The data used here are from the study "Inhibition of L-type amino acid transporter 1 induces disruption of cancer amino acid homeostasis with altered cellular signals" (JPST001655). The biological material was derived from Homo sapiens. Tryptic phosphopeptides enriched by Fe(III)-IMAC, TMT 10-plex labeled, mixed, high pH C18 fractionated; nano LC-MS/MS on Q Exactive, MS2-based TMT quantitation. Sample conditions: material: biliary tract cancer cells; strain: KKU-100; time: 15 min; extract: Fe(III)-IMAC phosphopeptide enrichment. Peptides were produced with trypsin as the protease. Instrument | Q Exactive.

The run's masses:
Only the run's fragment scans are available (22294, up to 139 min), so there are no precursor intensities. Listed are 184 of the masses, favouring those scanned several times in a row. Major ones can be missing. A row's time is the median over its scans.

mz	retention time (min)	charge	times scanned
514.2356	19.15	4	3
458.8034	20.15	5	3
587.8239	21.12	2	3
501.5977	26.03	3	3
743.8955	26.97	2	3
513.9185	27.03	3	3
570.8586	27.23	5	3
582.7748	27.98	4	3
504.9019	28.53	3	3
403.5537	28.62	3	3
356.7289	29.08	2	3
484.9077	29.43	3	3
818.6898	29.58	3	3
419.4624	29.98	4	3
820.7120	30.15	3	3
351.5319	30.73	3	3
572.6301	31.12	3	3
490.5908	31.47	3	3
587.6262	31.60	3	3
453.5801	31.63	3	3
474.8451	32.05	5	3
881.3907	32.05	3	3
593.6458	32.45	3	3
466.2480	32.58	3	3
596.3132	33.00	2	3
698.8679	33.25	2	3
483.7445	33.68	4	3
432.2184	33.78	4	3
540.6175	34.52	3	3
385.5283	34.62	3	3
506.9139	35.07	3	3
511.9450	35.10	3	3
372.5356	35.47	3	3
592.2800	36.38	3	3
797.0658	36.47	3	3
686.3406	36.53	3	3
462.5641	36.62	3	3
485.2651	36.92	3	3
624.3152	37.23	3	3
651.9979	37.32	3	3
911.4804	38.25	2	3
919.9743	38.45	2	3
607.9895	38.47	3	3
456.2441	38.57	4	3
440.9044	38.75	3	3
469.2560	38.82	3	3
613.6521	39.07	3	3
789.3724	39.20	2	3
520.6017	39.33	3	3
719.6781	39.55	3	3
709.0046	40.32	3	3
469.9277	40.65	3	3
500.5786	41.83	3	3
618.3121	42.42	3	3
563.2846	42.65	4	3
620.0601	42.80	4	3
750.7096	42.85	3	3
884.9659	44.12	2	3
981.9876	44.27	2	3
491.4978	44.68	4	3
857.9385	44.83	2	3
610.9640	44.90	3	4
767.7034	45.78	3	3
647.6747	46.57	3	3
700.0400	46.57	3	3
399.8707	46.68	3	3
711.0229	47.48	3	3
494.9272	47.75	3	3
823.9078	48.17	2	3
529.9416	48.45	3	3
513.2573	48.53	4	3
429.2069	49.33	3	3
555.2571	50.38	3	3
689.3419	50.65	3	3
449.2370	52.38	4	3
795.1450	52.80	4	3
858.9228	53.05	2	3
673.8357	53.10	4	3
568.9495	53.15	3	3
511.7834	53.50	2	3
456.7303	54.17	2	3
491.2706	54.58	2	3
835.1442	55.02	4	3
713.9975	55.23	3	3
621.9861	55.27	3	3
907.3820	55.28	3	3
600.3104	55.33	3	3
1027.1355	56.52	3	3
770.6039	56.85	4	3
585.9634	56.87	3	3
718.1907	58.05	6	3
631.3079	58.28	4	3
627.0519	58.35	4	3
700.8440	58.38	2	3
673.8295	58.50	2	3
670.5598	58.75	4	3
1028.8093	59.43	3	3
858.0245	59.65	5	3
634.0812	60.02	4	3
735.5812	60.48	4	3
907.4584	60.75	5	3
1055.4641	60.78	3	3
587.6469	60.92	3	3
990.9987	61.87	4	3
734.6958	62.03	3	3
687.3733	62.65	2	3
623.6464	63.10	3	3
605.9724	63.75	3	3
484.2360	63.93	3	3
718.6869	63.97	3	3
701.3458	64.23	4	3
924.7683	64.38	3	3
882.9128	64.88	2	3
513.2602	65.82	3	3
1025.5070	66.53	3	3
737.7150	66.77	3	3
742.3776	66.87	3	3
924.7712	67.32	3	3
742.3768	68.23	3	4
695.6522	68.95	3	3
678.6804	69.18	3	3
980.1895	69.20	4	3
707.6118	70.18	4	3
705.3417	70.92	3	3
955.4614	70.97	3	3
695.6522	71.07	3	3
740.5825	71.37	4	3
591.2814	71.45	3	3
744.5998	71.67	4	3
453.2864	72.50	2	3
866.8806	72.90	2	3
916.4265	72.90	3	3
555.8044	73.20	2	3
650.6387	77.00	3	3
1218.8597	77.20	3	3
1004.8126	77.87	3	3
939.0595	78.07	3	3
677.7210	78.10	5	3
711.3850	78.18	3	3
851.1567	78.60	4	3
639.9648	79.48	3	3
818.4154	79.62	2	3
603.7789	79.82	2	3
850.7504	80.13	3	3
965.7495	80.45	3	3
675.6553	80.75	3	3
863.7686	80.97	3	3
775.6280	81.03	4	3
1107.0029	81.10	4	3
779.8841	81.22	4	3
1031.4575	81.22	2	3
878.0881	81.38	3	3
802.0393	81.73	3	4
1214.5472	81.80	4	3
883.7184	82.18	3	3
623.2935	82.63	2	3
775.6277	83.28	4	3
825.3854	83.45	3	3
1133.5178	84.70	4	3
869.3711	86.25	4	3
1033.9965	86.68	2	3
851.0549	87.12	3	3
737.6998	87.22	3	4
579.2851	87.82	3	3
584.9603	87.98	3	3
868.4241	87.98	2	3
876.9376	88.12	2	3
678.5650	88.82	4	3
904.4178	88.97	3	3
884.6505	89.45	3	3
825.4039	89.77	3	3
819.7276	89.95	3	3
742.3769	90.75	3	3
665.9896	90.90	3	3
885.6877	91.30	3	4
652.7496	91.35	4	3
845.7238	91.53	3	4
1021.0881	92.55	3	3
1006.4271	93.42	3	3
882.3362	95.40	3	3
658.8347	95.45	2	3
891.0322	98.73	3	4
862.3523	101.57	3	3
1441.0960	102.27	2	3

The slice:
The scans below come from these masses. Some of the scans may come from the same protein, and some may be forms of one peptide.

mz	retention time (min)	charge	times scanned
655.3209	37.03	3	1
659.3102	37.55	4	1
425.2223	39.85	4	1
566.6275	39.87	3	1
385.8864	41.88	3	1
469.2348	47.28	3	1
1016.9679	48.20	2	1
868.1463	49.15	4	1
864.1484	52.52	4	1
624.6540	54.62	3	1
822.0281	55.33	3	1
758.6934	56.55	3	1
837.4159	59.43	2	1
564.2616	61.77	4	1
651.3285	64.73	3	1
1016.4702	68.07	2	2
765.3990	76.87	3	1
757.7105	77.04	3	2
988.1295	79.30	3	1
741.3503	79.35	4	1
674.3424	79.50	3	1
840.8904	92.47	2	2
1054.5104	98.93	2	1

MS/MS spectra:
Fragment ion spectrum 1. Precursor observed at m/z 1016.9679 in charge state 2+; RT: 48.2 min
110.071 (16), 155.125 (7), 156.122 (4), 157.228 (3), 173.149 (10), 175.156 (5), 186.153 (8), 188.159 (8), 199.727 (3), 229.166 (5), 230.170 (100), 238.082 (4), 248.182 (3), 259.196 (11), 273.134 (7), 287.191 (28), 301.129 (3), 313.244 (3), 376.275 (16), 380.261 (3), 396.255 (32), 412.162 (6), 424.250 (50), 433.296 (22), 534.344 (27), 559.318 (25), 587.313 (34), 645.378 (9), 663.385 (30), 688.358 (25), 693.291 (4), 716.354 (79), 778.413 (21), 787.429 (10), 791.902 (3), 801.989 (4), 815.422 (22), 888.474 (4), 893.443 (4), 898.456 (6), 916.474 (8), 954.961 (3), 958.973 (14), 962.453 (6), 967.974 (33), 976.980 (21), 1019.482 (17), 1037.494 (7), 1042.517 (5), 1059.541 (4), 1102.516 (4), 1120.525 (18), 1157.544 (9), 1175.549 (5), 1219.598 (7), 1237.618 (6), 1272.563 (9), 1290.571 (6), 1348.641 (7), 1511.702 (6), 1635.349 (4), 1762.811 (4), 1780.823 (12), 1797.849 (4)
Annotation: y1 at 376.275; y2 at 433.296; y3 at 534.344; y4 at 663.385; y5 at 778.413; y6 at 893.443; b1 at 287.191; b2 at 424.250; b3 at 587.313; b4 at 716.354; b5 at 815.422; b6 at 916.474; y4-H2O at 645.378; y7-H3PO4 at 962.453; y8-H3PO4 at 1019.482; y9-H3PO4 at 1120.525; y10-H3PO4 at 1219.598; y11-H3PO4 at 1348.641; y12-H3PO4 at 1511.702; b6-H2O at 898.456; b8-H3PO4 at 1042.517; b9-H3PO4 at 1157.544; b10-H3PO4 at 1272.563; a1 at 259.196; a2 at 396.255; a3 at 559.318; a4 at 688.358; a5 at 787.429; a6 at 888.474; precursor-H3PO4^2 at 967.974; int(HY-CO) at 273.134; int(HY) at 301.129; imm. H at 110.071; tag ion at 230.170
Best hit: [+229.1629]-GHYEVTGS[+79.9663]DDETGK[+229.1629]
Chance of being right: 98%

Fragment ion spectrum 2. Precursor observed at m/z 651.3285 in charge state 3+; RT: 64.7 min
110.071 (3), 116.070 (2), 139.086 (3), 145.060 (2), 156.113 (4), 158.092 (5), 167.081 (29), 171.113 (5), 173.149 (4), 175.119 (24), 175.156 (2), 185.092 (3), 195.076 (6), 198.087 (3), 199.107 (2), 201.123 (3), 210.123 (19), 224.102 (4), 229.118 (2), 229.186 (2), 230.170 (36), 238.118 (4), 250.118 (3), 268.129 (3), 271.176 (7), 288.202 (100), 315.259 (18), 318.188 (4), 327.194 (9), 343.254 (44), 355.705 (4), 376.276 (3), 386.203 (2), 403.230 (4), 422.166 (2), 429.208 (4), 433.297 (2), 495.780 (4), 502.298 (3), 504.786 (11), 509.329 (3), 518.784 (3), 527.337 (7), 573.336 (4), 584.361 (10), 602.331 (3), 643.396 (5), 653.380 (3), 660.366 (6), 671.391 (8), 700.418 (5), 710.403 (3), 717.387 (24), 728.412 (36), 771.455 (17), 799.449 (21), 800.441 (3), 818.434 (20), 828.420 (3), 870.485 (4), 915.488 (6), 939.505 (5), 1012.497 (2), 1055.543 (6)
Annotation: y1 at 175.119; y2 at 288.202; y3 at 403.230; y4 at 502.298; y5 at 573.336; y6 at 660.366; y7 at 717.387; y8 at 818.434; y9 at 915.488; b1 at 343.254; b3 at 527.337; b4 at 584.361; b5 at 671.391; b6 at 728.412; b7 at 799.449; b8 at 870.485; y1-NH3 at 158.092; y2-NH3 at 271.176; y3-NH3 at 386.203; y11-H3PO4 at 1055.543; b3-H2O at 509.329; b5-H2O at 653.380; b6-H2O at 710.403; b9-H3PO4 at 939.505; a1 at 315.259; a5 at 643.396; a6 at 700.418; a7 at 771.455; int(SG) at 145.060; int(PS-H2O) at 167.081; int(AV) at 171.113; int(PS) at 185.092; int(PT) at 199.107; int(DI-CO) at 201.123; int(DI) at 229.118; tag ion at 230.170
Best hit: [+229.1629]-LPSGSGAAS[+79.9663]PTGSAVDIR
Chance of being right: 99%

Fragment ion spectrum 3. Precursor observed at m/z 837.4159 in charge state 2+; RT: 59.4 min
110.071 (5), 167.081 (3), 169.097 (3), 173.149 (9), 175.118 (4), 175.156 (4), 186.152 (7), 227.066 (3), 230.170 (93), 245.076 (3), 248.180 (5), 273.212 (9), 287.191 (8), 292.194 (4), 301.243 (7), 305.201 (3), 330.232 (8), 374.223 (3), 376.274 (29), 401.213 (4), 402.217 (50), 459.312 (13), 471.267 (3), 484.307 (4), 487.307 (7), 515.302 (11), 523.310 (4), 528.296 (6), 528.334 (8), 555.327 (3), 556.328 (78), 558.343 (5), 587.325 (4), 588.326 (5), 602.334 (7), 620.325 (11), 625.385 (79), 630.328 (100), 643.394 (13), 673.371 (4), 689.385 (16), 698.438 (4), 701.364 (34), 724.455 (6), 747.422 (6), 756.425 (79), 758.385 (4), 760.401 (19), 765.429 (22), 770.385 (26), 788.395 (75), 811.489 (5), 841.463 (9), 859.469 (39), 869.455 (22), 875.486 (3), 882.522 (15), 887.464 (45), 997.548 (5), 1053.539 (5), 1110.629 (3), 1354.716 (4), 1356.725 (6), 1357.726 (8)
Annotation: y1 at 376.274; y2 at 523.310; b1 at 287.191; b2 at 402.217; b3 at 515.302; b4 at 630.328; b5 at 701.364; b6 at 788.395; b7 at 887.464; y2-CH4SO at 459.312; y4-H3PO4 at 689.385; y6-H3PO4 at 875.486; b6-H2O at 770.385; b7-H2O at 869.455; b9-H3PO4 at 1053.539; a2 at 374.223; a3 at 487.307; a4 at 602.334; a5 at 673.371; a6 at 760.401; a7 at 859.469; tag ion at 230.170
Best hit: [+229.1629]-GDLDASVPS[+79.9663]M[+15.9949]K[+229.1629]
Chance of being right: 99%

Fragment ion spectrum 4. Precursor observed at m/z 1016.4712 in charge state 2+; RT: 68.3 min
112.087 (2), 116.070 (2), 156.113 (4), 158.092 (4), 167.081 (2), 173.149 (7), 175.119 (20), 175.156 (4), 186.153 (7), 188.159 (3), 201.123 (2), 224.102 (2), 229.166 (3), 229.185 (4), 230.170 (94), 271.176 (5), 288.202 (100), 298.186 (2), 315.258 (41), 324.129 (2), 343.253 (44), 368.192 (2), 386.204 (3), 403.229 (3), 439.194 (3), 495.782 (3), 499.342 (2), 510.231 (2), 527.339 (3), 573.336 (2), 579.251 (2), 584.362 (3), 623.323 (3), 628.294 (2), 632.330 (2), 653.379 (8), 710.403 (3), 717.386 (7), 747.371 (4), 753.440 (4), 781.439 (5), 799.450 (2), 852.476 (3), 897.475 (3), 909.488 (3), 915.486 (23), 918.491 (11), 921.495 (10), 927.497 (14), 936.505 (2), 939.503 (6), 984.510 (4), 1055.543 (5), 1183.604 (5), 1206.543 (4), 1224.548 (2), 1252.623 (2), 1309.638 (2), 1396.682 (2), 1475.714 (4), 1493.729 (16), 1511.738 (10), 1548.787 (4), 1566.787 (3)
Against scan 2, the neutral mass is about 79.96 Da heavier. Recurring here: that scan's b3, b4, y1, y2, y3, y5, y7 and y9.
Annotation: y1 at 175.119; y2 at 288.202; y3 at 403.229; y5 at 573.336; y7 at 717.386; y9 at 915.486; y12 at 1224.548; b1 at 343.253; b3 at 527.339; b4 at 584.362; y1-NH3 at 158.092; y2-NH3 at 271.176; y3-NH3 at 386.204; y9-H2O at 897.475; y10-H3PO4 at 984.510; y11-H3PO4 at 1055.543; y12-H2O at 1206.543; y13-H3PO4 at 1183.604; b5-H3PO4 at 653.379; b6-H3PO4 at 710.403; b7-H3PO4 at 781.439; b8-H3PO4 at 852.476; a1 at 315.258; a3 at 499.342; imm. R-NH3 at 112.087; tag ion at 230.170
Best hit: [+229.1629]-LPSGS[+79.9663]GAAS[+79.9663]PTGSAVDIR
Chance of being right: 95%

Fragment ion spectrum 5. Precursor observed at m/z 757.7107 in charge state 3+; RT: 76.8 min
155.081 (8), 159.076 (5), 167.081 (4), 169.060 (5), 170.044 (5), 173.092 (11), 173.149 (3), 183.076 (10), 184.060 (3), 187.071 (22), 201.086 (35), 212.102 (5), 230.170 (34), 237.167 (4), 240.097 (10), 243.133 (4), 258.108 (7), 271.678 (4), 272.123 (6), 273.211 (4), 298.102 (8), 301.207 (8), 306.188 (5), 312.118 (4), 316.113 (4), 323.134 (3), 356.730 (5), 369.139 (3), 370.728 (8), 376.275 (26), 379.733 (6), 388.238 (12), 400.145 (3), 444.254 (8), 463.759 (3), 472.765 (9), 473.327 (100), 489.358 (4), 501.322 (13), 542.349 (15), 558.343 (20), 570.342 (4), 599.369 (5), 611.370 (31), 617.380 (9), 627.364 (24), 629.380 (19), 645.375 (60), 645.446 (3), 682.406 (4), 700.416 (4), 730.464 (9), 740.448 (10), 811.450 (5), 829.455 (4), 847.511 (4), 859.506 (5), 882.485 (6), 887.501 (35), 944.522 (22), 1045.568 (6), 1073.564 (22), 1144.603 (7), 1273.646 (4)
Annotation: y1 at 376.275; y2 at 473.327; y2^2 at 237.167; b1 at 301.207; b2 at 388.238; b3 at 501.322; b4 at 558.343; b5 at 645.375; b7 at 887.501; b8 at 944.522; b9 at 1073.564; b10 at 1144.603; b11 at 1273.646; y3-H3PO4 at 542.349; y3-H3PO4^2 at 271.678; y4-H3PO4 at 629.380; y5-H3PO4 at 700.416; y6-H3PO4 at 829.455; b5-H2O at 627.364; b6-H2O at 740.448; a1 at 273.211; a5 at 617.380; a7 at 859.506; a9 at 1045.568; int(AS) at 159.076; int(EG-H2O) at 169.060; int(EA-CO) at 173.092; int(EA-H2O) at 183.076; int(EG) at 187.071; int(EA) at 201.086; int(GEA-H2O) at 240.097; int(LE) at 243.133; int(GEA) at 258.108; int(AEA) at 272.123; int(EGE-H2O) at 298.102; int(EGE) at 316.113; tag ion at 230.170
Best hit: [+229.1629]-ASLGSLEGEAEAEASS[+79.9663]PK[+229.1629]
Chance of being right: 99%

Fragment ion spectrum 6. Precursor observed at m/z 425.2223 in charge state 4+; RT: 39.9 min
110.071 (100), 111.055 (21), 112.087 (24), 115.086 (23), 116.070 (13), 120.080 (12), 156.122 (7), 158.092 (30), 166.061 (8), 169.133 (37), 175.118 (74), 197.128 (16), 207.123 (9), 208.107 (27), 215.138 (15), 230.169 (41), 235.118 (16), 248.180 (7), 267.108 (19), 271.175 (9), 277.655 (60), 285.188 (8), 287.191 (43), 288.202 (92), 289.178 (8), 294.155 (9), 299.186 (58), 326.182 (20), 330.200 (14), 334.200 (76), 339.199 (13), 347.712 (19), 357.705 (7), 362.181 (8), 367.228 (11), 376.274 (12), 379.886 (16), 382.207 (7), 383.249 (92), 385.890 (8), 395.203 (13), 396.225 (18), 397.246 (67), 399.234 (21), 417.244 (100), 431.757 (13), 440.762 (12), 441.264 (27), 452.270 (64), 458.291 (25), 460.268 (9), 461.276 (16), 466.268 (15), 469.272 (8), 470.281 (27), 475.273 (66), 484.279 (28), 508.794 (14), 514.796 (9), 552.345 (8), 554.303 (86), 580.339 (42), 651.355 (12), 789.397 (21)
Annotation: y1 at 175.118; y2 at 288.202; y3 at 417.244; y4 at 554.303; y4^2 at 277.655; y5 at 651.355; y5^2 at 326.182; b1 at 287.191; b3 at 441.264; b4^2 at 299.186; b5^2 at 347.712; b6^2 at 397.246; b7^2 at 440.762; y1-NH3 at 158.092; y2-NH3 at 271.175; y3-H2O at 399.234; b4-NH3 at 580.339; b5-NH3^2 at 339.199; b7-H2O^2 at 431.757; b8-H3PO4^2 at 475.273; int(PV-CO) at 169.133; int(PV) at 197.128; int(PH-CO) at 207.123; int(PH) at 235.118; int(HE) at 267.108; imm. H at 110.071; imm. R-NH3 at 112.087; tag ion at 230.169
Best hit: [+229.1629]-GPGRPVSS[+79.9663]PHELR
Chance of being right: 65%
Other contenders: [+229.1629]-GPGRPVS[+79.9663]SPHELR - 35%

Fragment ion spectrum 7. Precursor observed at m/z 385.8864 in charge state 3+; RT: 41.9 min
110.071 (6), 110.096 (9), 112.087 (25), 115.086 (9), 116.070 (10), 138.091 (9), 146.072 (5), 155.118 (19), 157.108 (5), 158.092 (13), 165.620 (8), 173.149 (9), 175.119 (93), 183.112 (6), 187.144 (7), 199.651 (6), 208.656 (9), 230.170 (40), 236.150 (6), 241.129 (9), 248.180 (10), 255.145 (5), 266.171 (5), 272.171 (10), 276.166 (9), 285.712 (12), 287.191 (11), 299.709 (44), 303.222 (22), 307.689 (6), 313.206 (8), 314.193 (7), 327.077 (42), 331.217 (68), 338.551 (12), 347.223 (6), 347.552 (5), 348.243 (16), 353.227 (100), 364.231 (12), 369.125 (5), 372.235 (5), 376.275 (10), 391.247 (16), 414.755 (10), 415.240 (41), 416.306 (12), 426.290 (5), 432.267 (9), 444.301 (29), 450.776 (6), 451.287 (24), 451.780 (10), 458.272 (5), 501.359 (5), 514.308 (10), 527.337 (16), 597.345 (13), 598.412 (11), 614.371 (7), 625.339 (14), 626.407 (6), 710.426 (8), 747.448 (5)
Annotation: y1 at 175.119; y3 at 432.267; y4^2 at 266.171; b1 at 331.217; b2 at 444.301; y1-H2O at 157.108; y1-NH3 at 158.092; y2-H2O at 313.206; y2-NH3 at 314.193; y3-NH3 at 415.240; y4-NH3 at 514.308; y5-H3PO4 at 614.371; y5-H3PO4^2 at 307.689; y6-H3PO4^2 at 364.231; b2-H2O at 426.290; b3-H3PO4 at 527.337; b4-H3PO4 at 626.407; a1 at 303.222; a2 at 416.306; precursor-H3PO4^3 at 353.227; imm. R-NH3 at 112.087; tag ion at 230.170
Best hit: [+229.1629]-TIT[+79.9663]VTRR
Chance of being right: 98%

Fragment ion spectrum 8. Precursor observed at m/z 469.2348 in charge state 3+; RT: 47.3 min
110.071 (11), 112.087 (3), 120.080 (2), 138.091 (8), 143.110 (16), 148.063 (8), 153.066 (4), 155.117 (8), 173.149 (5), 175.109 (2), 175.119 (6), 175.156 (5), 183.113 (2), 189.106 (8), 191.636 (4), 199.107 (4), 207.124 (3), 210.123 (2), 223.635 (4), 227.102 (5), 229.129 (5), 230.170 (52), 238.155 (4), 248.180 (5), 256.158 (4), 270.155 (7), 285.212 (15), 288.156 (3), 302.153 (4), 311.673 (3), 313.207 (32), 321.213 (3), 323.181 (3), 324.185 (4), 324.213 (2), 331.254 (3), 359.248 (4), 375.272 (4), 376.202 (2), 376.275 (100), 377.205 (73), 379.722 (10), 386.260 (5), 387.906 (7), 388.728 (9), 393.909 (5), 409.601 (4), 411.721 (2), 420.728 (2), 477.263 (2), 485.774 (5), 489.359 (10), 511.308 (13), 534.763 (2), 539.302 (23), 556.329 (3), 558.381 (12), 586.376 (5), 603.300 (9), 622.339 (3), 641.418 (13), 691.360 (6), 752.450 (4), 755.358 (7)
Annotation: y1 at 376.275; y2 at 489.359; b1 at 377.205; b3 at 603.300; y1-NH3 at 359.248; y3-H3PO4 at 558.381; b3-CH4SO at 539.302; tag ion at 230.170
Best hit: [+229.1629]-M[+15.9949]PEM[+15.9949]S[+79.9663]IK[+229.1629]
Chance of being right: 98%

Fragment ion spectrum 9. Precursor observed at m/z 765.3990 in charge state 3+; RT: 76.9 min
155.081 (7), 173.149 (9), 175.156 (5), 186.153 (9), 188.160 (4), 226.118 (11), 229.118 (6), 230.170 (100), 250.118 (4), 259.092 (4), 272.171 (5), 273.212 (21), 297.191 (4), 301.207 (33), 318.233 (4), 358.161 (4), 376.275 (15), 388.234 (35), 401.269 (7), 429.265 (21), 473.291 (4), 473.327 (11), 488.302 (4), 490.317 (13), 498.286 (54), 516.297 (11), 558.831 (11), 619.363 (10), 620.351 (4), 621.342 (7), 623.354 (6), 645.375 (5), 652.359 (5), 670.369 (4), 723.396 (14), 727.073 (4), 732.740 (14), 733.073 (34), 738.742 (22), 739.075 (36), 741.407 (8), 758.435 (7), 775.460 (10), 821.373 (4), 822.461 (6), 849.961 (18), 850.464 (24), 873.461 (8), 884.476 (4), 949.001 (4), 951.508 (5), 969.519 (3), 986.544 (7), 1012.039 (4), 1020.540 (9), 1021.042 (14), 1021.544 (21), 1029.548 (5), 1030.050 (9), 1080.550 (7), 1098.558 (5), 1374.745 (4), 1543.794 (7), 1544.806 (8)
Annotation: y1 at 376.275; y2 at 490.317; y3 at 619.363; y4 at 775.460; y4^2 at 388.234; y7^2 at 558.831; y8^2 at 623.354; y9 at 1374.745; y13^2 at 849.961; b1 at 301.207; b2 at 429.265; b6 at 821.373; y2-NH3 at 473.291; y4-NH3 at 758.435; y5-NH3 at 873.461; y6-NH3 at 986.544; y14-H3PO4^2 at 884.476; b3-H3PO4 at 498.286; b5-H3PO4 at 652.359; b6-H3PO4 at 723.396; b7-H3PO4 at 822.461; b8-H3PO4 at 951.508; b9-H3PO4 at 1080.550; a1 at 273.212; a2 at 401.269; precursor-H3PO4^3 at 732.740; int(PG) at 155.081; int(PGA) at 226.118; int(VE) at 229.118; int(EE) at 259.092; int(VEE) at 358.161; tag ion at 230.170; precursor-H3PO4^3 M+1 at 733.073; y13^2 M+1 at 850.464
Best hit: [+229.1629]-AQS[+79.9663]PGAVEEILDRENK[+229.1629]
Chance of being right: 99%

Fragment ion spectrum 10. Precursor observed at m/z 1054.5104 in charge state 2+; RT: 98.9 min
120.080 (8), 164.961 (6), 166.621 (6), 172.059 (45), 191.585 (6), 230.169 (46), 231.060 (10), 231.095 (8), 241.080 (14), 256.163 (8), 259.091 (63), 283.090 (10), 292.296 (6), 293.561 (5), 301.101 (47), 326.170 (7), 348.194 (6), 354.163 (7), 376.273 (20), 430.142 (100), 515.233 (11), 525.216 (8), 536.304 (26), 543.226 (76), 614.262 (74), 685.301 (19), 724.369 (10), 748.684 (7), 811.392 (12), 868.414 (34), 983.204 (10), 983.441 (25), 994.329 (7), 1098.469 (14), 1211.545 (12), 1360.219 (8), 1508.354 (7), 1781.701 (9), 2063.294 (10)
Annotation: y1 at 376.273; b6 at 983.441; b7 at 1098.469; b8 at 1211.545; tag ion at 230.169
Best hit: [+229.1629]-IS[+79.9663]MQDVDLSLGS[+79.9663]PK[+229.1629]
Chance of being right: 85%

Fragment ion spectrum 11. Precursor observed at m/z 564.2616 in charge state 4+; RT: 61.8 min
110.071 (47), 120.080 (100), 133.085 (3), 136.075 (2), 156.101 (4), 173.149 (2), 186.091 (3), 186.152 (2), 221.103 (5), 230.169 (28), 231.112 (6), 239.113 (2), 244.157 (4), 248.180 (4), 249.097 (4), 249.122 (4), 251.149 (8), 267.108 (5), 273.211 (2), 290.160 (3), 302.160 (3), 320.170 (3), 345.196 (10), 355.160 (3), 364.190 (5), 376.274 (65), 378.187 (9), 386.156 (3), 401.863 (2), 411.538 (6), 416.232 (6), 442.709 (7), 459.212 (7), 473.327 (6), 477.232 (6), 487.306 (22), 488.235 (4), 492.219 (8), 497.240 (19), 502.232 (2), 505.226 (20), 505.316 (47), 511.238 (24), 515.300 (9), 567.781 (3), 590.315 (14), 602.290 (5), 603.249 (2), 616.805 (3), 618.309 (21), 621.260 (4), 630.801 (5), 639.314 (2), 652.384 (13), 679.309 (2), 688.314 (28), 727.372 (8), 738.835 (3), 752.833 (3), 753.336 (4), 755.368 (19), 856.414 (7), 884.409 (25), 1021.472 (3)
Annotation: y1 at 376.274; y2 at 505.316; y3 at 652.384; b1 at 345.196; b2 at 505.226; b3 at 618.309; b4 at 755.368; b4^2 at 378.187; b5 at 884.409; b5^2 at 442.709; b6 at 1021.472; b6^2 at 511.238; b7^2 at 567.781; y2-H2O at 487.306; y2-H2O^2 at 244.157; b6-H2O^2 at 502.232; b8-H3PO4^2 at 602.290; b9-H3PO4^2 at 630.801; b10-H3PO4^2 at 688.314; b11-H3PO4^2 at 752.833; a2 at 477.232; a3 at 590.315; a4 at 727.372; a5 at 856.414; int(HE-CO) at 239.113; int(HE-H2O) at 249.097; int(IH) at 251.149; int(HE) at 267.108; imm. H at 110.071; imm. F at 120.080; tag ion at 230.169; b11-H3PO4^2 M+1 at 753.336
Best hit: [+229.1629]-DC[+57.0215]IHEHLS[+79.9663]GDEFEK[+229.1629]
Chance of being right: 99%

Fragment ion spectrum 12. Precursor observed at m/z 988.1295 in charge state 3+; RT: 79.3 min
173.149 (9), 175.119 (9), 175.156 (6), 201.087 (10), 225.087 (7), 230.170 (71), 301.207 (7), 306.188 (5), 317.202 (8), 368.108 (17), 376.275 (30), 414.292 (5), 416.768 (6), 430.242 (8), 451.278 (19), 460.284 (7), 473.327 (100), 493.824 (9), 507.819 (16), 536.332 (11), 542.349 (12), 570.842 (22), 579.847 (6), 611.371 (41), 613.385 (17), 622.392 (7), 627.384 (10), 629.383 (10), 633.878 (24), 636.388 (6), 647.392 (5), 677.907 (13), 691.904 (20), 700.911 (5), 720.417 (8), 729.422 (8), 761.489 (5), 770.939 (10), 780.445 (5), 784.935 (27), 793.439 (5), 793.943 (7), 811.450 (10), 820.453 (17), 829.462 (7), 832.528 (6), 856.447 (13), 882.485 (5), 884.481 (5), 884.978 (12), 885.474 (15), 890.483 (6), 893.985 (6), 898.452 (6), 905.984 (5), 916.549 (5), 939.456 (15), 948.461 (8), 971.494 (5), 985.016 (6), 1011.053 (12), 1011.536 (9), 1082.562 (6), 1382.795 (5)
Annotation: y1 at 376.275; y2 at 473.327; b1 at 317.202; b3 at 761.489; b4 at 832.528; b4^2 at 416.768; y3-H3PO4 at 542.349; b5-H3PO4^2 at 451.278; b6-H3PO4^2 at 507.819; b7-H3PO4^2 at 536.332; b8-H3PO4^2 at 579.847; b9-H3PO4^2 at 636.388; b10-H3PO4^2 at 700.911; b11-H3PO4^2 at 729.422; b12-H3PO4^2 at 793.943; b13-H3PO4^2 at 829.462; b14-H3PO4^2 at 893.985; tag ion at 230.170
Best hit: [+229.1629]-SSK[+229.1629]AS[+79.9663]LGSLEGEAEAEAS[+79.9663]S[+79.9663]PK[+229.1629]
Chance of being right: 95%

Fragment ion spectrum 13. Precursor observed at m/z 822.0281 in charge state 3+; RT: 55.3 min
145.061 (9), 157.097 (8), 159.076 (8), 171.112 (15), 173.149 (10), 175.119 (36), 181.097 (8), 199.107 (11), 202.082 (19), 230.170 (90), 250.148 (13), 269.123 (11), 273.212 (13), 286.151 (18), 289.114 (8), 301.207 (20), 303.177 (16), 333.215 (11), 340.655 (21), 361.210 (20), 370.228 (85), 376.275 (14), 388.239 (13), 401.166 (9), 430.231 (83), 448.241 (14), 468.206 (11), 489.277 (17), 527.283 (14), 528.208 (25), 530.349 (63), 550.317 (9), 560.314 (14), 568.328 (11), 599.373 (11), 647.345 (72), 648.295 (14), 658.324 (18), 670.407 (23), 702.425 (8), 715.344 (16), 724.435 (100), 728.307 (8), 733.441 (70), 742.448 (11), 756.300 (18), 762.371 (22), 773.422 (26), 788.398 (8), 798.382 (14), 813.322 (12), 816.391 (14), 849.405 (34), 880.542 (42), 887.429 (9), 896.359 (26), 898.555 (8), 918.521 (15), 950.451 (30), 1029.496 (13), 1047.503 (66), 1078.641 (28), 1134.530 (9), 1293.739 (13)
Annotation: y1 at 175.119; y2 at 303.177; y4 at 489.277; y5 at 560.314; y6 at 647.345; y7 at 762.371; y8 at 849.405; y9 at 950.451; y10 at 1047.503; y11 at 1134.530; b1 at 361.210; b2 at 528.208; b4 at 756.300; b5 at 813.322; y2-NH3 at 286.151; y10-H2O at 1029.496; b2-H3PO4 at 430.231; b3-H3PO4 at 527.283; b4-H3PO4 at 658.324; b5-H3PO4 at 715.344; b6-H3PO4 at 816.391; b6-H2O at 896.359; b7-H3PO4 at 887.429; a1 at 333.215; a4 at 728.307; int(SG) at 145.061; int(GT) at 159.076; int(PT-CO) at 171.112; int(PT-H2O) at 181.097; int(PT) at 199.107; int(SN) at 202.082; int(SNS) at 289.114; int(PTSD) at 401.166; tag ion at 230.170
Best hit: [+229.1629]-MS[+79.9663]PMGTASGSNSPTSDSASVQR
Chance of being right: 99%

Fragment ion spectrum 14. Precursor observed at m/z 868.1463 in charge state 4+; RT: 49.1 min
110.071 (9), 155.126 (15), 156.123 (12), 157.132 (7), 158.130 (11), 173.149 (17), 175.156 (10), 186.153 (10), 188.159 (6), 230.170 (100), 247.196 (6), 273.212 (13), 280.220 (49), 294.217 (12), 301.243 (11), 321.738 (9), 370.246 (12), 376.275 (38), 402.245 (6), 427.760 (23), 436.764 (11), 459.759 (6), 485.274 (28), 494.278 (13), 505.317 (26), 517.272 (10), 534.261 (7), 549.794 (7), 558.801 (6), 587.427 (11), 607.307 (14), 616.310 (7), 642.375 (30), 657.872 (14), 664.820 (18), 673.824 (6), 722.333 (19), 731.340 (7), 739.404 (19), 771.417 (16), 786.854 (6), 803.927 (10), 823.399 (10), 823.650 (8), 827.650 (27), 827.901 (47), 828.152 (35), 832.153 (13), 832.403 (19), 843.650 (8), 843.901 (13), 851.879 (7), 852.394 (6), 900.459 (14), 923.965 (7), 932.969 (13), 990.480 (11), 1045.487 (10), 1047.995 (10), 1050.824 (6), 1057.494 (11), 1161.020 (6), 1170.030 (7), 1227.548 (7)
Annotation: y1 at 376.275; y2 at 505.317; y3 at 642.375; y4 at 771.417; y5 at 900.459; y7^2 at 657.872; y8^2 at 739.404; y9^2 at 803.927; y11^2 at 932.969; y12^2 at 990.480; y13^2 at 1047.995; y15^2 at 1170.030; y16^2 at 1227.548; b1 at 587.427; b1^2 at 294.217; y11-H2O^2 at 923.965; y15-H2O^2 at 1161.020; b3-H3PO4^2 at 402.245; b4-H3PO4^2 at 459.759; b5-H3PO4^2 at 517.272; precursor-H3PO4^4 at 843.650; imm. H at 110.071; tag ion at 230.170; precursor-H3PO4^4 M+1 at 843.901
Best hit: [+229.1629]-K[+229.1629]M[+15.9949]S[+79.9663]DDEDDDEEEYGK[+229.1629]EEHEK[+229.1629]
Chance of being right: 99%

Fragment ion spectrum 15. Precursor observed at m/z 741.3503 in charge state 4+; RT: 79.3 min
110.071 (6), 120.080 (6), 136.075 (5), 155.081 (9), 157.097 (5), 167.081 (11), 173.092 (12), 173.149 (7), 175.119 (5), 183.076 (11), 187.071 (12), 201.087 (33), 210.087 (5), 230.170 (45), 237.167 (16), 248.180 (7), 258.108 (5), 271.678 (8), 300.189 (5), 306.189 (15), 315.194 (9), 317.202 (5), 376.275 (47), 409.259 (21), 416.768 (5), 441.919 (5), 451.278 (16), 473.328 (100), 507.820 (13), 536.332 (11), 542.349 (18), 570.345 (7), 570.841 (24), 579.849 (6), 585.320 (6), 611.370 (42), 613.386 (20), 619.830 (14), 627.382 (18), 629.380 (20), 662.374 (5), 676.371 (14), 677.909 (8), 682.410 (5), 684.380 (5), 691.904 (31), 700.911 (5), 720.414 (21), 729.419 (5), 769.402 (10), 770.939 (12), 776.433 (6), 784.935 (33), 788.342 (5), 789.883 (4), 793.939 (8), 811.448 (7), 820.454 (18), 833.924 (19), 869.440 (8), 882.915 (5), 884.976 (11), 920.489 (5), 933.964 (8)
Same neutral mass as scan 12, in a different charge state and at about the same time. A modification may sit on another residue here, which would move the fragments between the two sites. Recurring here: that scan's b1, b4^2, y1 and y2.
Annotation: y1 at 376.275; y2 at 473.328; y2^2 at 237.167; b1 at 317.202; b4^2 at 416.768; b7^2 at 585.320; b10^2 at 789.883; b12^2 at 882.915; y3-H3PO4 at 542.349; y3-H3PO4^2 at 271.678; y4-H3PO4 at 629.380; y4-H3PO4^2 at 315.194; b5-H3PO4^2 at 451.278; b6-H3PO4^2 at 507.820; b7-H3PO4^2 at 536.332; b8-H3PO4^2 at 619.830; b9-H3PO4^2 at 676.371; b11-H3PO4^2 at 769.402; b12-H3PO4^2 at 833.924; b13-H3PO4^2 at 869.440; b14-H3PO4^2 at 933.964; int(GEA) at 258.108; tag ion at 230.170
Best hit: [+229.1629]-SSK[+229.1629]AS[+79.9663]LGS[+79.9663]LEGEAEAEASS[+79.9663]PK[+229.1629]
Chance of being right: 85%
Other contenders: [+229.1629]-SS[+79.9663]K[+229.1629]ASLGS[+79.9663]LEGEAEAEASS[+79.9663]PK[+229.1629] - 10%

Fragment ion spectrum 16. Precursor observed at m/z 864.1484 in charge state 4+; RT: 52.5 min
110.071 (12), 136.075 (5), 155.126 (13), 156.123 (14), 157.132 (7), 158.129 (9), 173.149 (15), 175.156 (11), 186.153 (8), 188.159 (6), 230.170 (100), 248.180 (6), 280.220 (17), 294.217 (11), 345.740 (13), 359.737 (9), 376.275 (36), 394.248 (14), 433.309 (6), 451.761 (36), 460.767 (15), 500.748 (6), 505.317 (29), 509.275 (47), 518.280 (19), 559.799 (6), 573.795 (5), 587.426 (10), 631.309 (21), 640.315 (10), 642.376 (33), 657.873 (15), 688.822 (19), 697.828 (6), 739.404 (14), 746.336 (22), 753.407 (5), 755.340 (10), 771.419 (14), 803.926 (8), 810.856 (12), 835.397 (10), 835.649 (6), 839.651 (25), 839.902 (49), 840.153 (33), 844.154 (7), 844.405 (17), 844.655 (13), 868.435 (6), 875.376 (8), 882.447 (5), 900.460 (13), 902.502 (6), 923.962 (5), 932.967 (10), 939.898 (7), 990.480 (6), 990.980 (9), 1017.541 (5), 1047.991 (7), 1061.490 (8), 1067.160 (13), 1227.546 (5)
Relative to scan 14, the neutral mass is about 15.99 Da lighter. Shared peaks include that scan's y5, y7^2, y8^2, y9^2, y11^2, y12^2, y13^2 and y16^2.
Annotation: y1 at 376.275; y2 at 505.317; y3 at 642.376; y4 at 771.419; y5 at 900.460; y7^2 at 657.873; y8^2 at 739.404; y9^2 at 803.926; y11^2 at 932.967; y12^2 at 990.480; y13^2 at 1047.991; y16^2 at 1227.546; b1 at 587.426; b1^2 at 294.217; b2^2 at 359.737; b4^2 at 500.748; y4-H2O at 753.407; y5-H2O at 882.447; y11-H2O^2 at 923.962; b3-H3PO4^2 at 394.248; b4-H3PO4^2 at 451.761; b5-H3PO4 at 1017.541; b5-H3PO4^2 at 509.275; b6-H3PO4^2 at 573.795; b7-H3PO4^2 at 631.309; b8-H3PO4^2 at 688.822; b9-H3PO4^2 at 746.336; b10-H3PO4^2 at 810.856; b11-H3PO4^2 at 875.376; b12-H3PO4^2 at 939.898; precursor-H3PO4^4 at 839.651; imm. H at 110.071; imm. Y at 136.075; tag ion at 230.170; precursor-H3PO4^4 M+1 at 839.902; precursor-H3PO4^4 M+2 at 840.153; y12^2 M+1 at 990.980
Best hit: [+229.1629]-K[+229.1629]MS[+79.9663]DDEDDDEEEYGK[+229.1629]EEHEK[+229.1629]
Chance of being right: 99%

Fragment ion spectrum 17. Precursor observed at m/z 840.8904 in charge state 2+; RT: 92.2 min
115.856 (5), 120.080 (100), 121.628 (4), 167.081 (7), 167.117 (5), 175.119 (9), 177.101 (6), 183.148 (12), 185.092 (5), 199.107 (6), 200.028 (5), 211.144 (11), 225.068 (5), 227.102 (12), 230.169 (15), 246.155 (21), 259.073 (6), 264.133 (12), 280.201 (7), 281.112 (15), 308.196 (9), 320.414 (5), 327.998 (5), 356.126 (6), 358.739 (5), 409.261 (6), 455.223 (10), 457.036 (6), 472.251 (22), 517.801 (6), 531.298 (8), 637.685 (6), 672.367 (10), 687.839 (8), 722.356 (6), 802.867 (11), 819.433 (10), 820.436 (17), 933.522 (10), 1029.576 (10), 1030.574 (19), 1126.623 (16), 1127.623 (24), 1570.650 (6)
Annotation: y1 at 175.119; y2 at 246.155; y4 at 472.251; y6 at 672.367; y7 at 819.433; y9 at 1029.576; y10 at 1126.623; y4-NH3 at 455.223; b2-H3PO4 at 259.073; b3-H3PO4 at 356.126; int(PL-CO) at 183.148; int(PT) at 199.107; int(PL) at 211.144; int(PE) at 227.102; int(PPL) at 308.196; imm. F at 120.080
Best hit: [+42.0106]-M[+15.9949]S[+79.9663]PTPPLFSLPEAR
Chance of being right: 90%
Other contenders: [+42.0106]-M[+15.9949]SPT[+79.9663]PPLFSLPEAR - 10%

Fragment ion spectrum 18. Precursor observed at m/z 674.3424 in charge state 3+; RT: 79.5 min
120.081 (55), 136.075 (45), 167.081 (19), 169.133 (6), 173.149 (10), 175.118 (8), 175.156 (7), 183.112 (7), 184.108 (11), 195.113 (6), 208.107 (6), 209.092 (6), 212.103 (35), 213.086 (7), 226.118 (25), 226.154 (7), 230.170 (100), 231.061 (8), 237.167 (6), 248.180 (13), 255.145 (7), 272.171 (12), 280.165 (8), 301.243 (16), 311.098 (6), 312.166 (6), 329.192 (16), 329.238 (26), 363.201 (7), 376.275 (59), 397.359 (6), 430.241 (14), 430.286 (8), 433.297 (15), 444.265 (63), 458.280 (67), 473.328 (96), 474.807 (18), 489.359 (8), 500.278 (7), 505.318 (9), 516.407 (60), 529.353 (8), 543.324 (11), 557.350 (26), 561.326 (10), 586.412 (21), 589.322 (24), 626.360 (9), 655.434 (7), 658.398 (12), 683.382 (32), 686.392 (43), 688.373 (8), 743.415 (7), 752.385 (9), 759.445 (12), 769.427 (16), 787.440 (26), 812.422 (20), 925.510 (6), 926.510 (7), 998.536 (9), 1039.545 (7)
Annotation: y1 at 175.118; y2 at 272.171; y3 at 329.192; y4 at 430.241; y5 at 543.324; b1 at 329.238; b2 at 444.265; b3 at 557.350; b4 at 686.392; b5 at 787.440; b7 at 998.536; y2-NH3 at 255.145; y3-NH3 at 312.166; y6-H3PO4 at 626.360; y7-H3PO4 at 683.382; y8-H3PO4 at 812.422; y9-H3PO4 at 925.510; y10-H3PO4 at 1039.545; b5-H2O at 769.427; a1 at 301.243; a3 at 529.353; a4 at 658.398; a5 at 759.445; tag ion at 230.170; y9-H3PO4 M+1 at 926.510
Best hit: [+229.1629]-VDIETPNLEGT[+79.9663]LTGPR
Chance of being right: 99%

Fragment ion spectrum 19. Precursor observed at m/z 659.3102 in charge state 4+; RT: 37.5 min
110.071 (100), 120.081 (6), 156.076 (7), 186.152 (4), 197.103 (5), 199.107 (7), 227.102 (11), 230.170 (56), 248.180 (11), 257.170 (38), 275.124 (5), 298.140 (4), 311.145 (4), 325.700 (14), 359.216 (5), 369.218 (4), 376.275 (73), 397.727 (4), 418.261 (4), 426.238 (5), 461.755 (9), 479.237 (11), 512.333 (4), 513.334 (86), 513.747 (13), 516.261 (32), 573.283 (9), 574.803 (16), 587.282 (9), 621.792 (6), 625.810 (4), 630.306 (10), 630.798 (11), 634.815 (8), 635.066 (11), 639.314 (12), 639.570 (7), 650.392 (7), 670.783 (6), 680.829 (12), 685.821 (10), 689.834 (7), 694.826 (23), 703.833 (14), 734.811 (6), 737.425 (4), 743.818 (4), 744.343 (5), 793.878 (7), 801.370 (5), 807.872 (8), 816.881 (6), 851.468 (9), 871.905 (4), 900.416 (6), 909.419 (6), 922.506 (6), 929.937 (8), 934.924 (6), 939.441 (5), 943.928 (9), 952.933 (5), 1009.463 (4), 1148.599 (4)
Annotation: y1 at 376.275; y2 at 513.334; y2^2 at 257.170; y3 at 650.392; y3^2 at 325.700; y4 at 737.425; y4^2 at 369.218; y5^2 at 397.727; y6 at 851.468; y6^2 at 426.238; y7 at 922.506; y7^2 at 461.755; y9 at 1148.599; y9^2 at 574.803; b4 at 516.261; b5 at 573.283; b6 at 630.306; b8 at 744.343; b9 at 801.370; b10^2 at 479.237; b14^2 at 743.818; b11-H3PO4^2 at 513.747; b12-H3PO4^2 at 587.282; b13-H3PO4^2 at 630.798; b13-H2O^2 at 670.783; b14-H3PO4^2 at 694.826; b14-H2O^2 at 734.811; b16-H3PO4^2 at 807.872; b18-H3PO4^2 at 871.905; b19-H3PO4^2 at 900.416; b20-H3PO4^2 at 943.928; precursor-H3PO4^4 at 634.815; int(PE-CO) at 199.107; int(PE) at 227.102; int(HH) at 275.124; int(PEA) at 298.140; imm. H at 110.071; imm. F at 120.081; tag ion at 230.170; precursor-H3PO4^4 M+1 at 635.066
Best hit: [+229.1629]-GGGDGGGGGRS[+79.9663]FSQPEAGGSHHK[+229.1629]
Chance of being right: 98%

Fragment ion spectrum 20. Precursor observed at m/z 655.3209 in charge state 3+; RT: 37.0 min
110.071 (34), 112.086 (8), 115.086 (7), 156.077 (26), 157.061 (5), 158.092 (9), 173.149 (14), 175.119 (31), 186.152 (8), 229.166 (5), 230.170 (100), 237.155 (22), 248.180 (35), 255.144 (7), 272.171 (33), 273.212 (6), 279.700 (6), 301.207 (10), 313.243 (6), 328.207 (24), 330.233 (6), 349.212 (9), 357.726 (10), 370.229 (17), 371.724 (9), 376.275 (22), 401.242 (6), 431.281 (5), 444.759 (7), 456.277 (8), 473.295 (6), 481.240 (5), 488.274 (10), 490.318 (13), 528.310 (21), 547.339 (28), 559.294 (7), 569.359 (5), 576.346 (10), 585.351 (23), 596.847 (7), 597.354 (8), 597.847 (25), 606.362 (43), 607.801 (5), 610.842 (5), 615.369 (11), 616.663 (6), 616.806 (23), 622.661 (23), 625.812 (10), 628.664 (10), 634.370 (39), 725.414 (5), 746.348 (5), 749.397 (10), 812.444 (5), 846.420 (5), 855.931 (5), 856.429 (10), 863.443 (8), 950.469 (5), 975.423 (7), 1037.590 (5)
Annotation: y1 at 376.275; y2 at 490.318; y3 at 547.339; y4 at 634.370; y5 at 749.397; y6 at 863.443; y7 at 950.469; b2^2 at 237.155; y6-NH3 at 846.420; b2-NH3 at 456.277; b3-NH3 at 569.359; b4-H3PO4^2 at 328.207; b5-H3PO4^2 at 371.724; b9-H3PO4^2 at 559.294; b10-H3PO4^2 at 616.806; precursor-H3PO4^3 at 622.661; imm. R-NH3 at 112.086; tag ion at 230.170
Best hit: [+229.1629]-SRLS[+79.9663]SSSSNDSGNK[+229.1629]
Chance of being right: 95%

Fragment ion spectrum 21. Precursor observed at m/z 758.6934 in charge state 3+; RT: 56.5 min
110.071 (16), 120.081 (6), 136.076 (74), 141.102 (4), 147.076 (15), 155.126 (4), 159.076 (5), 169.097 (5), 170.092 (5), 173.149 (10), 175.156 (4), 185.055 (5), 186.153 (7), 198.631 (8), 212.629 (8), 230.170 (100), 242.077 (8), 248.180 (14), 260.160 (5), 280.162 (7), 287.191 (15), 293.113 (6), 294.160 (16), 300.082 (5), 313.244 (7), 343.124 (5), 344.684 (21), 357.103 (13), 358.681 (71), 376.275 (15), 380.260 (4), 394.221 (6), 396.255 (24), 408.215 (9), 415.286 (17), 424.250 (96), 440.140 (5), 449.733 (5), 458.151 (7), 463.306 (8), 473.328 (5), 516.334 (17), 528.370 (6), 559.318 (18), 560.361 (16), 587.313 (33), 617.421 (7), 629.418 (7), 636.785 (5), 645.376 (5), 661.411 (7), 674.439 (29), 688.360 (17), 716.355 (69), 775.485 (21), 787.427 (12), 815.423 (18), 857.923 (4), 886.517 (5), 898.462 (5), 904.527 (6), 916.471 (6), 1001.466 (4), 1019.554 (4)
Against scan 1, the neutral mass is about 241.14 Da heavier. The peaks in common include scan 1's b1, b2, b3, b4, b5 and b6. Shifted by that mass: scan 1's y1 to 617.421 (y3 here), y2 to 674.439 (y4 here), y3 to 775.485 (y5 here), y4 to 904.527 (y6 here), y5 to 1019.554 (y7 here).
Annotation: y1 at 147.076; y2 at 260.160; y3 at 617.421; y4 at 674.439; y5 at 775.485; y6 at 904.527; y7 at 1019.554; b1 at 287.191; b2 at 424.250; b2^2 at 212.629; b3 at 587.313; b3^2 at 294.160; b4 at 716.355; b4^2 at 358.681; b5 at 815.423; b5^2 at 408.215; b6 at 916.471; y6-H2O at 886.517; b6-H2O at 898.462; b6-H2O^2 at 449.733; b10-H3PO4^2 at 636.785; a2 at 396.255; a3 at 559.318; a4 at 688.360; a5 at 787.427; int(TG) at 159.076; int(YE) at 293.113; int(GK[+229.1629]) at 415.286; int(TGK[+229.1629]) at 516.334; int(GK[+229.1629]L) at 528.370; int(TGK[+229.1629]L) at 629.418; int(ETGK[+229.1629]) at 645.376; imm. H at 110.071; imm. Y at 136.076; tag ion at 230.170
Best hit: [+229.1629]-GHYEVTGS[+79.9663]DDETGK[+229.1629]LQ
Chance of being right: 70%
Other contenders: [+229.1629]-GHYEVT[+79.9663]GSDDETGK[+229.1629]LQ - 30%

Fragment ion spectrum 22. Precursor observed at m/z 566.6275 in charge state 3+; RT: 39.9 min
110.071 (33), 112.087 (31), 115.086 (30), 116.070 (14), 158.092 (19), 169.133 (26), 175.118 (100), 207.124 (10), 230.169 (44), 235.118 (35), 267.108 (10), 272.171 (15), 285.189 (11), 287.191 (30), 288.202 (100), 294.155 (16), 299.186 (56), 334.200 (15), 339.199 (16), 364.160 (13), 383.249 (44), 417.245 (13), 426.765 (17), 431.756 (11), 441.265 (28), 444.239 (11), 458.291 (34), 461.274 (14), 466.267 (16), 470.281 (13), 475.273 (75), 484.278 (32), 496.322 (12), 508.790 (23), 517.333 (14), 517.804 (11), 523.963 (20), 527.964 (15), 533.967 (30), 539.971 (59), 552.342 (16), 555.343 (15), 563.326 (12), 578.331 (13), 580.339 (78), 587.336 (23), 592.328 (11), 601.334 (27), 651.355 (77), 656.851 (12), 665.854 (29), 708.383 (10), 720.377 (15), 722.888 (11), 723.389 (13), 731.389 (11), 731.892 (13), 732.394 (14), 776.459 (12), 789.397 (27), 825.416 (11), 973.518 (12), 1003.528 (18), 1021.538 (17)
Annotation: y1 at 175.118; y2 at 288.202; y3 at 417.245; y5 at 651.355; b1 at 287.191; b3 at 441.265; b4^2 at 299.186; y1-NH3 at 158.092; y6-H3PO4 at 720.377; y9-H3PO4 at 1003.528; b4-NH3 at 580.339; b5-NH3^2 at 339.199; b6-NH3 at 776.459; b7-H2O^2 at 431.756; b8-H3PO4^2 at 475.273; b10-H3PO4^2 at 592.328; b11-H3PO4^2 at 656.851; precursor-H3PO4^3 at 533.967; int(PH-CO) at 207.124; int(PH) at 235.118; int(HE) at 267.108; int(PHE) at 364.160; imm. H at 110.071; imm. R-NH3 at 112.087; tag ion at 230.169
Best hit: [+229.1629]-GPGRPVSS[+79.9663]PHELR
Chance of being right: 90%
Other contenders: [+229.1629]-GPGRPVS[+79.9663]SPHELR - 10%

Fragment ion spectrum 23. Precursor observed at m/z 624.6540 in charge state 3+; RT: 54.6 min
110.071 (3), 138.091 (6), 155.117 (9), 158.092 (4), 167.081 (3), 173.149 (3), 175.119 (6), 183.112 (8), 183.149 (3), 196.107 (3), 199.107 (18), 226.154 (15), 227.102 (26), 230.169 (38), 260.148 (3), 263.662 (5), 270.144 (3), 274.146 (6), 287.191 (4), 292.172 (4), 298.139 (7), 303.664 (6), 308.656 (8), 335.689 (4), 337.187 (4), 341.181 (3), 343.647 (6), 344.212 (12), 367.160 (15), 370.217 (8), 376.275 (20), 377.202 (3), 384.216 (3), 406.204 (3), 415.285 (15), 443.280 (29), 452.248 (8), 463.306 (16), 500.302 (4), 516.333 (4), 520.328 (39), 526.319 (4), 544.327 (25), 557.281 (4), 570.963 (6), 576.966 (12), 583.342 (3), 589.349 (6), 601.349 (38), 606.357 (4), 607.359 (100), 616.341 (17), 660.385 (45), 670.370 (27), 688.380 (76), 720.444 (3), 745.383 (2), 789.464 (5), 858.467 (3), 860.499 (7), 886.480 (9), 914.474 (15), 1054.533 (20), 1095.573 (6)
Annotation: y1 at 376.275; y2 at 463.306; y3 at 520.328; y4 at 607.359; y5 at 720.444; b1 at 287.191; b2 at 344.212; b3 at 443.280; b4 at 544.327; b5 at 601.349; b6 at 688.380; b8 at 914.474; y4-H2O at 589.349; y6-H3PO4 at 789.464; y7-H3PO4 at 860.499; b4-H2O at 526.319; b5-H2O at 583.342; b6-H2O at 670.370; b10-H3PO4 at 1054.533; a3 at 415.285; a4 at 516.333; a6 at 660.385; a8 at 886.480; int(PE-CO) at 199.107; int(PE) at 227.102; int(PEA) at 298.139; tag ion at 230.169
Best hit: [+229.1629]-GGVTGSPEAS[+79.9663]ISGSK[+229.1629]
Chance of being right: 99%

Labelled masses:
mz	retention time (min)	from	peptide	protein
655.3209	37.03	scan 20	[+229.1629]-SRLS[+79.9663]SSSSNDSGNK[+229.1629]	AHNAK
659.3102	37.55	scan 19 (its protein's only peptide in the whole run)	[+229.1629]-GGGDGGGGGRS[+79.9663]FSQPEAGGSHHK[+229.1629]	HNRNPLL (rests on one peptide)
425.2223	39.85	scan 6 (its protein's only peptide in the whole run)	[+229.1629]-GPGRPVSS[+79.9663]PHELR (site uncertain)	SPTY2D1 (rests on one peptide)
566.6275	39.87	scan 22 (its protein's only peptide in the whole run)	[+229.1629]-GPGRPVSS[+79.9663]PHELR (site uncertain)	SPTY2D1 (rests on one peptide)
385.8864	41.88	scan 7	[+229.1629]-TIT[+79.9663]VTRR	AHNAK
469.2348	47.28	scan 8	[+229.1629]-M[+15.9949]PEM[+15.9949]S[+79.9663]IK[+229.1629]	AHNAK
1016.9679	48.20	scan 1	[+229.1629]-GHYEVTGS[+79.9663]DDETGK[+229.1629]	AHNAK
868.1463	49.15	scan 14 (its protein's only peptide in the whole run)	[+229.1629]-K[+229.1629]M[+15.9949]S[+79.9663]DDEDDDEEEYGK[+229.1629]EEHEK[+229.1629]	SUPT6H (rests on one peptide)
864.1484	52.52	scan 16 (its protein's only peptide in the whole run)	[+229.1629]-K[+229.1629]MS[+79.9663]DDEDDDEEEYGK[+229.1629]EEHEK[+229.1629]	SUPT6H (rests on one peptide)
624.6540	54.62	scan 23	[+229.1629]-GGVTGSPEAS[+79.9663]ISGSK[+229.1629]	AHNAK
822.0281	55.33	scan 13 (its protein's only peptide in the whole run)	[+229.1629]-MS[+79.9663]PMGTASGSNSPTSDSASVQR	ZFAND5 (rests on one peptide)
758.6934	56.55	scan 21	[+229.1629]-GHYEVTGS[+79.9663]DDETGK[+229.1629]LQ (site uncertain)	AHNAK
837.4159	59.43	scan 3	[+229.1629]-GDLDASVPS[+79.9663]M[+15.9949]K[+229.1629]	AHNAK
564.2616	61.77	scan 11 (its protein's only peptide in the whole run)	[+229.1629]-DC[+57.0215]IHEHLS[+79.9663]GDEFEK[+229.1629]	E2F8 (rests on one peptide)
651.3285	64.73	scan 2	[+229.1629]-LPSGSGAAS[+79.9663]PTGSAVDIR	AHNAK
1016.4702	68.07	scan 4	[+229.1629]-LPSGS[+79.9663]GAAS[+79.9663]PTGSAVDIR	AHNAK
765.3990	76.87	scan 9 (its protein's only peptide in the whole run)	[+229.1629]-AQS[+79.9663]PGAVEEILDRENK[+229.1629]	BET1L (rests on one peptide)
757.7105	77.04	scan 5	[+229.1629]-ASLGSLEGEAEAEASS[+79.9663]PK[+229.1629]	AHNAK
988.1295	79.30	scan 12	[+229.1629]-SSK[+229.1629]AS[+79.9663]LGSLEGEAEAEAS[+79.9663]S[+79.9663]PK[+229.1629]	AHNAK
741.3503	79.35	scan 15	[+229.1629]-SSK[+229.1629]AS[+79.9663]LGS[+79.9663]LEGEAEAEASS[+79.9663]PK[+229.1629] (site uncertain)	AHNAK
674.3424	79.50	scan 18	[+229.1629]-VDIETPNLEGT[+79.9663]LTGPR	AHNAK
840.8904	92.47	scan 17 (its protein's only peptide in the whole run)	[+42.0106]-M[+15.9949]S[+79.9663]PTPPLFSLPEAR (site uncertain)	THOC1 (rests on one peptide)
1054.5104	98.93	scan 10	[+229.1629]-IS[+79.9663]MQDVDLSLGS[+79.9663]PK[+229.1629]	AHNAK

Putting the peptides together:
- Scans 1, 2, 3, 4, 5, 7, 8, 10, 12, 15, 18, 20, 21 and 23: 12 peptides of Neuroblast differentiation-associated protein AHNAK (AHNAK, Q09666). These scans cover residues 150-156, 208-225, 500-513, 541-556, 1441-1447, 5313-5323, 5726-5740, 5745-5765, 5834-5849 and 5860-5873 of its 5890 residues.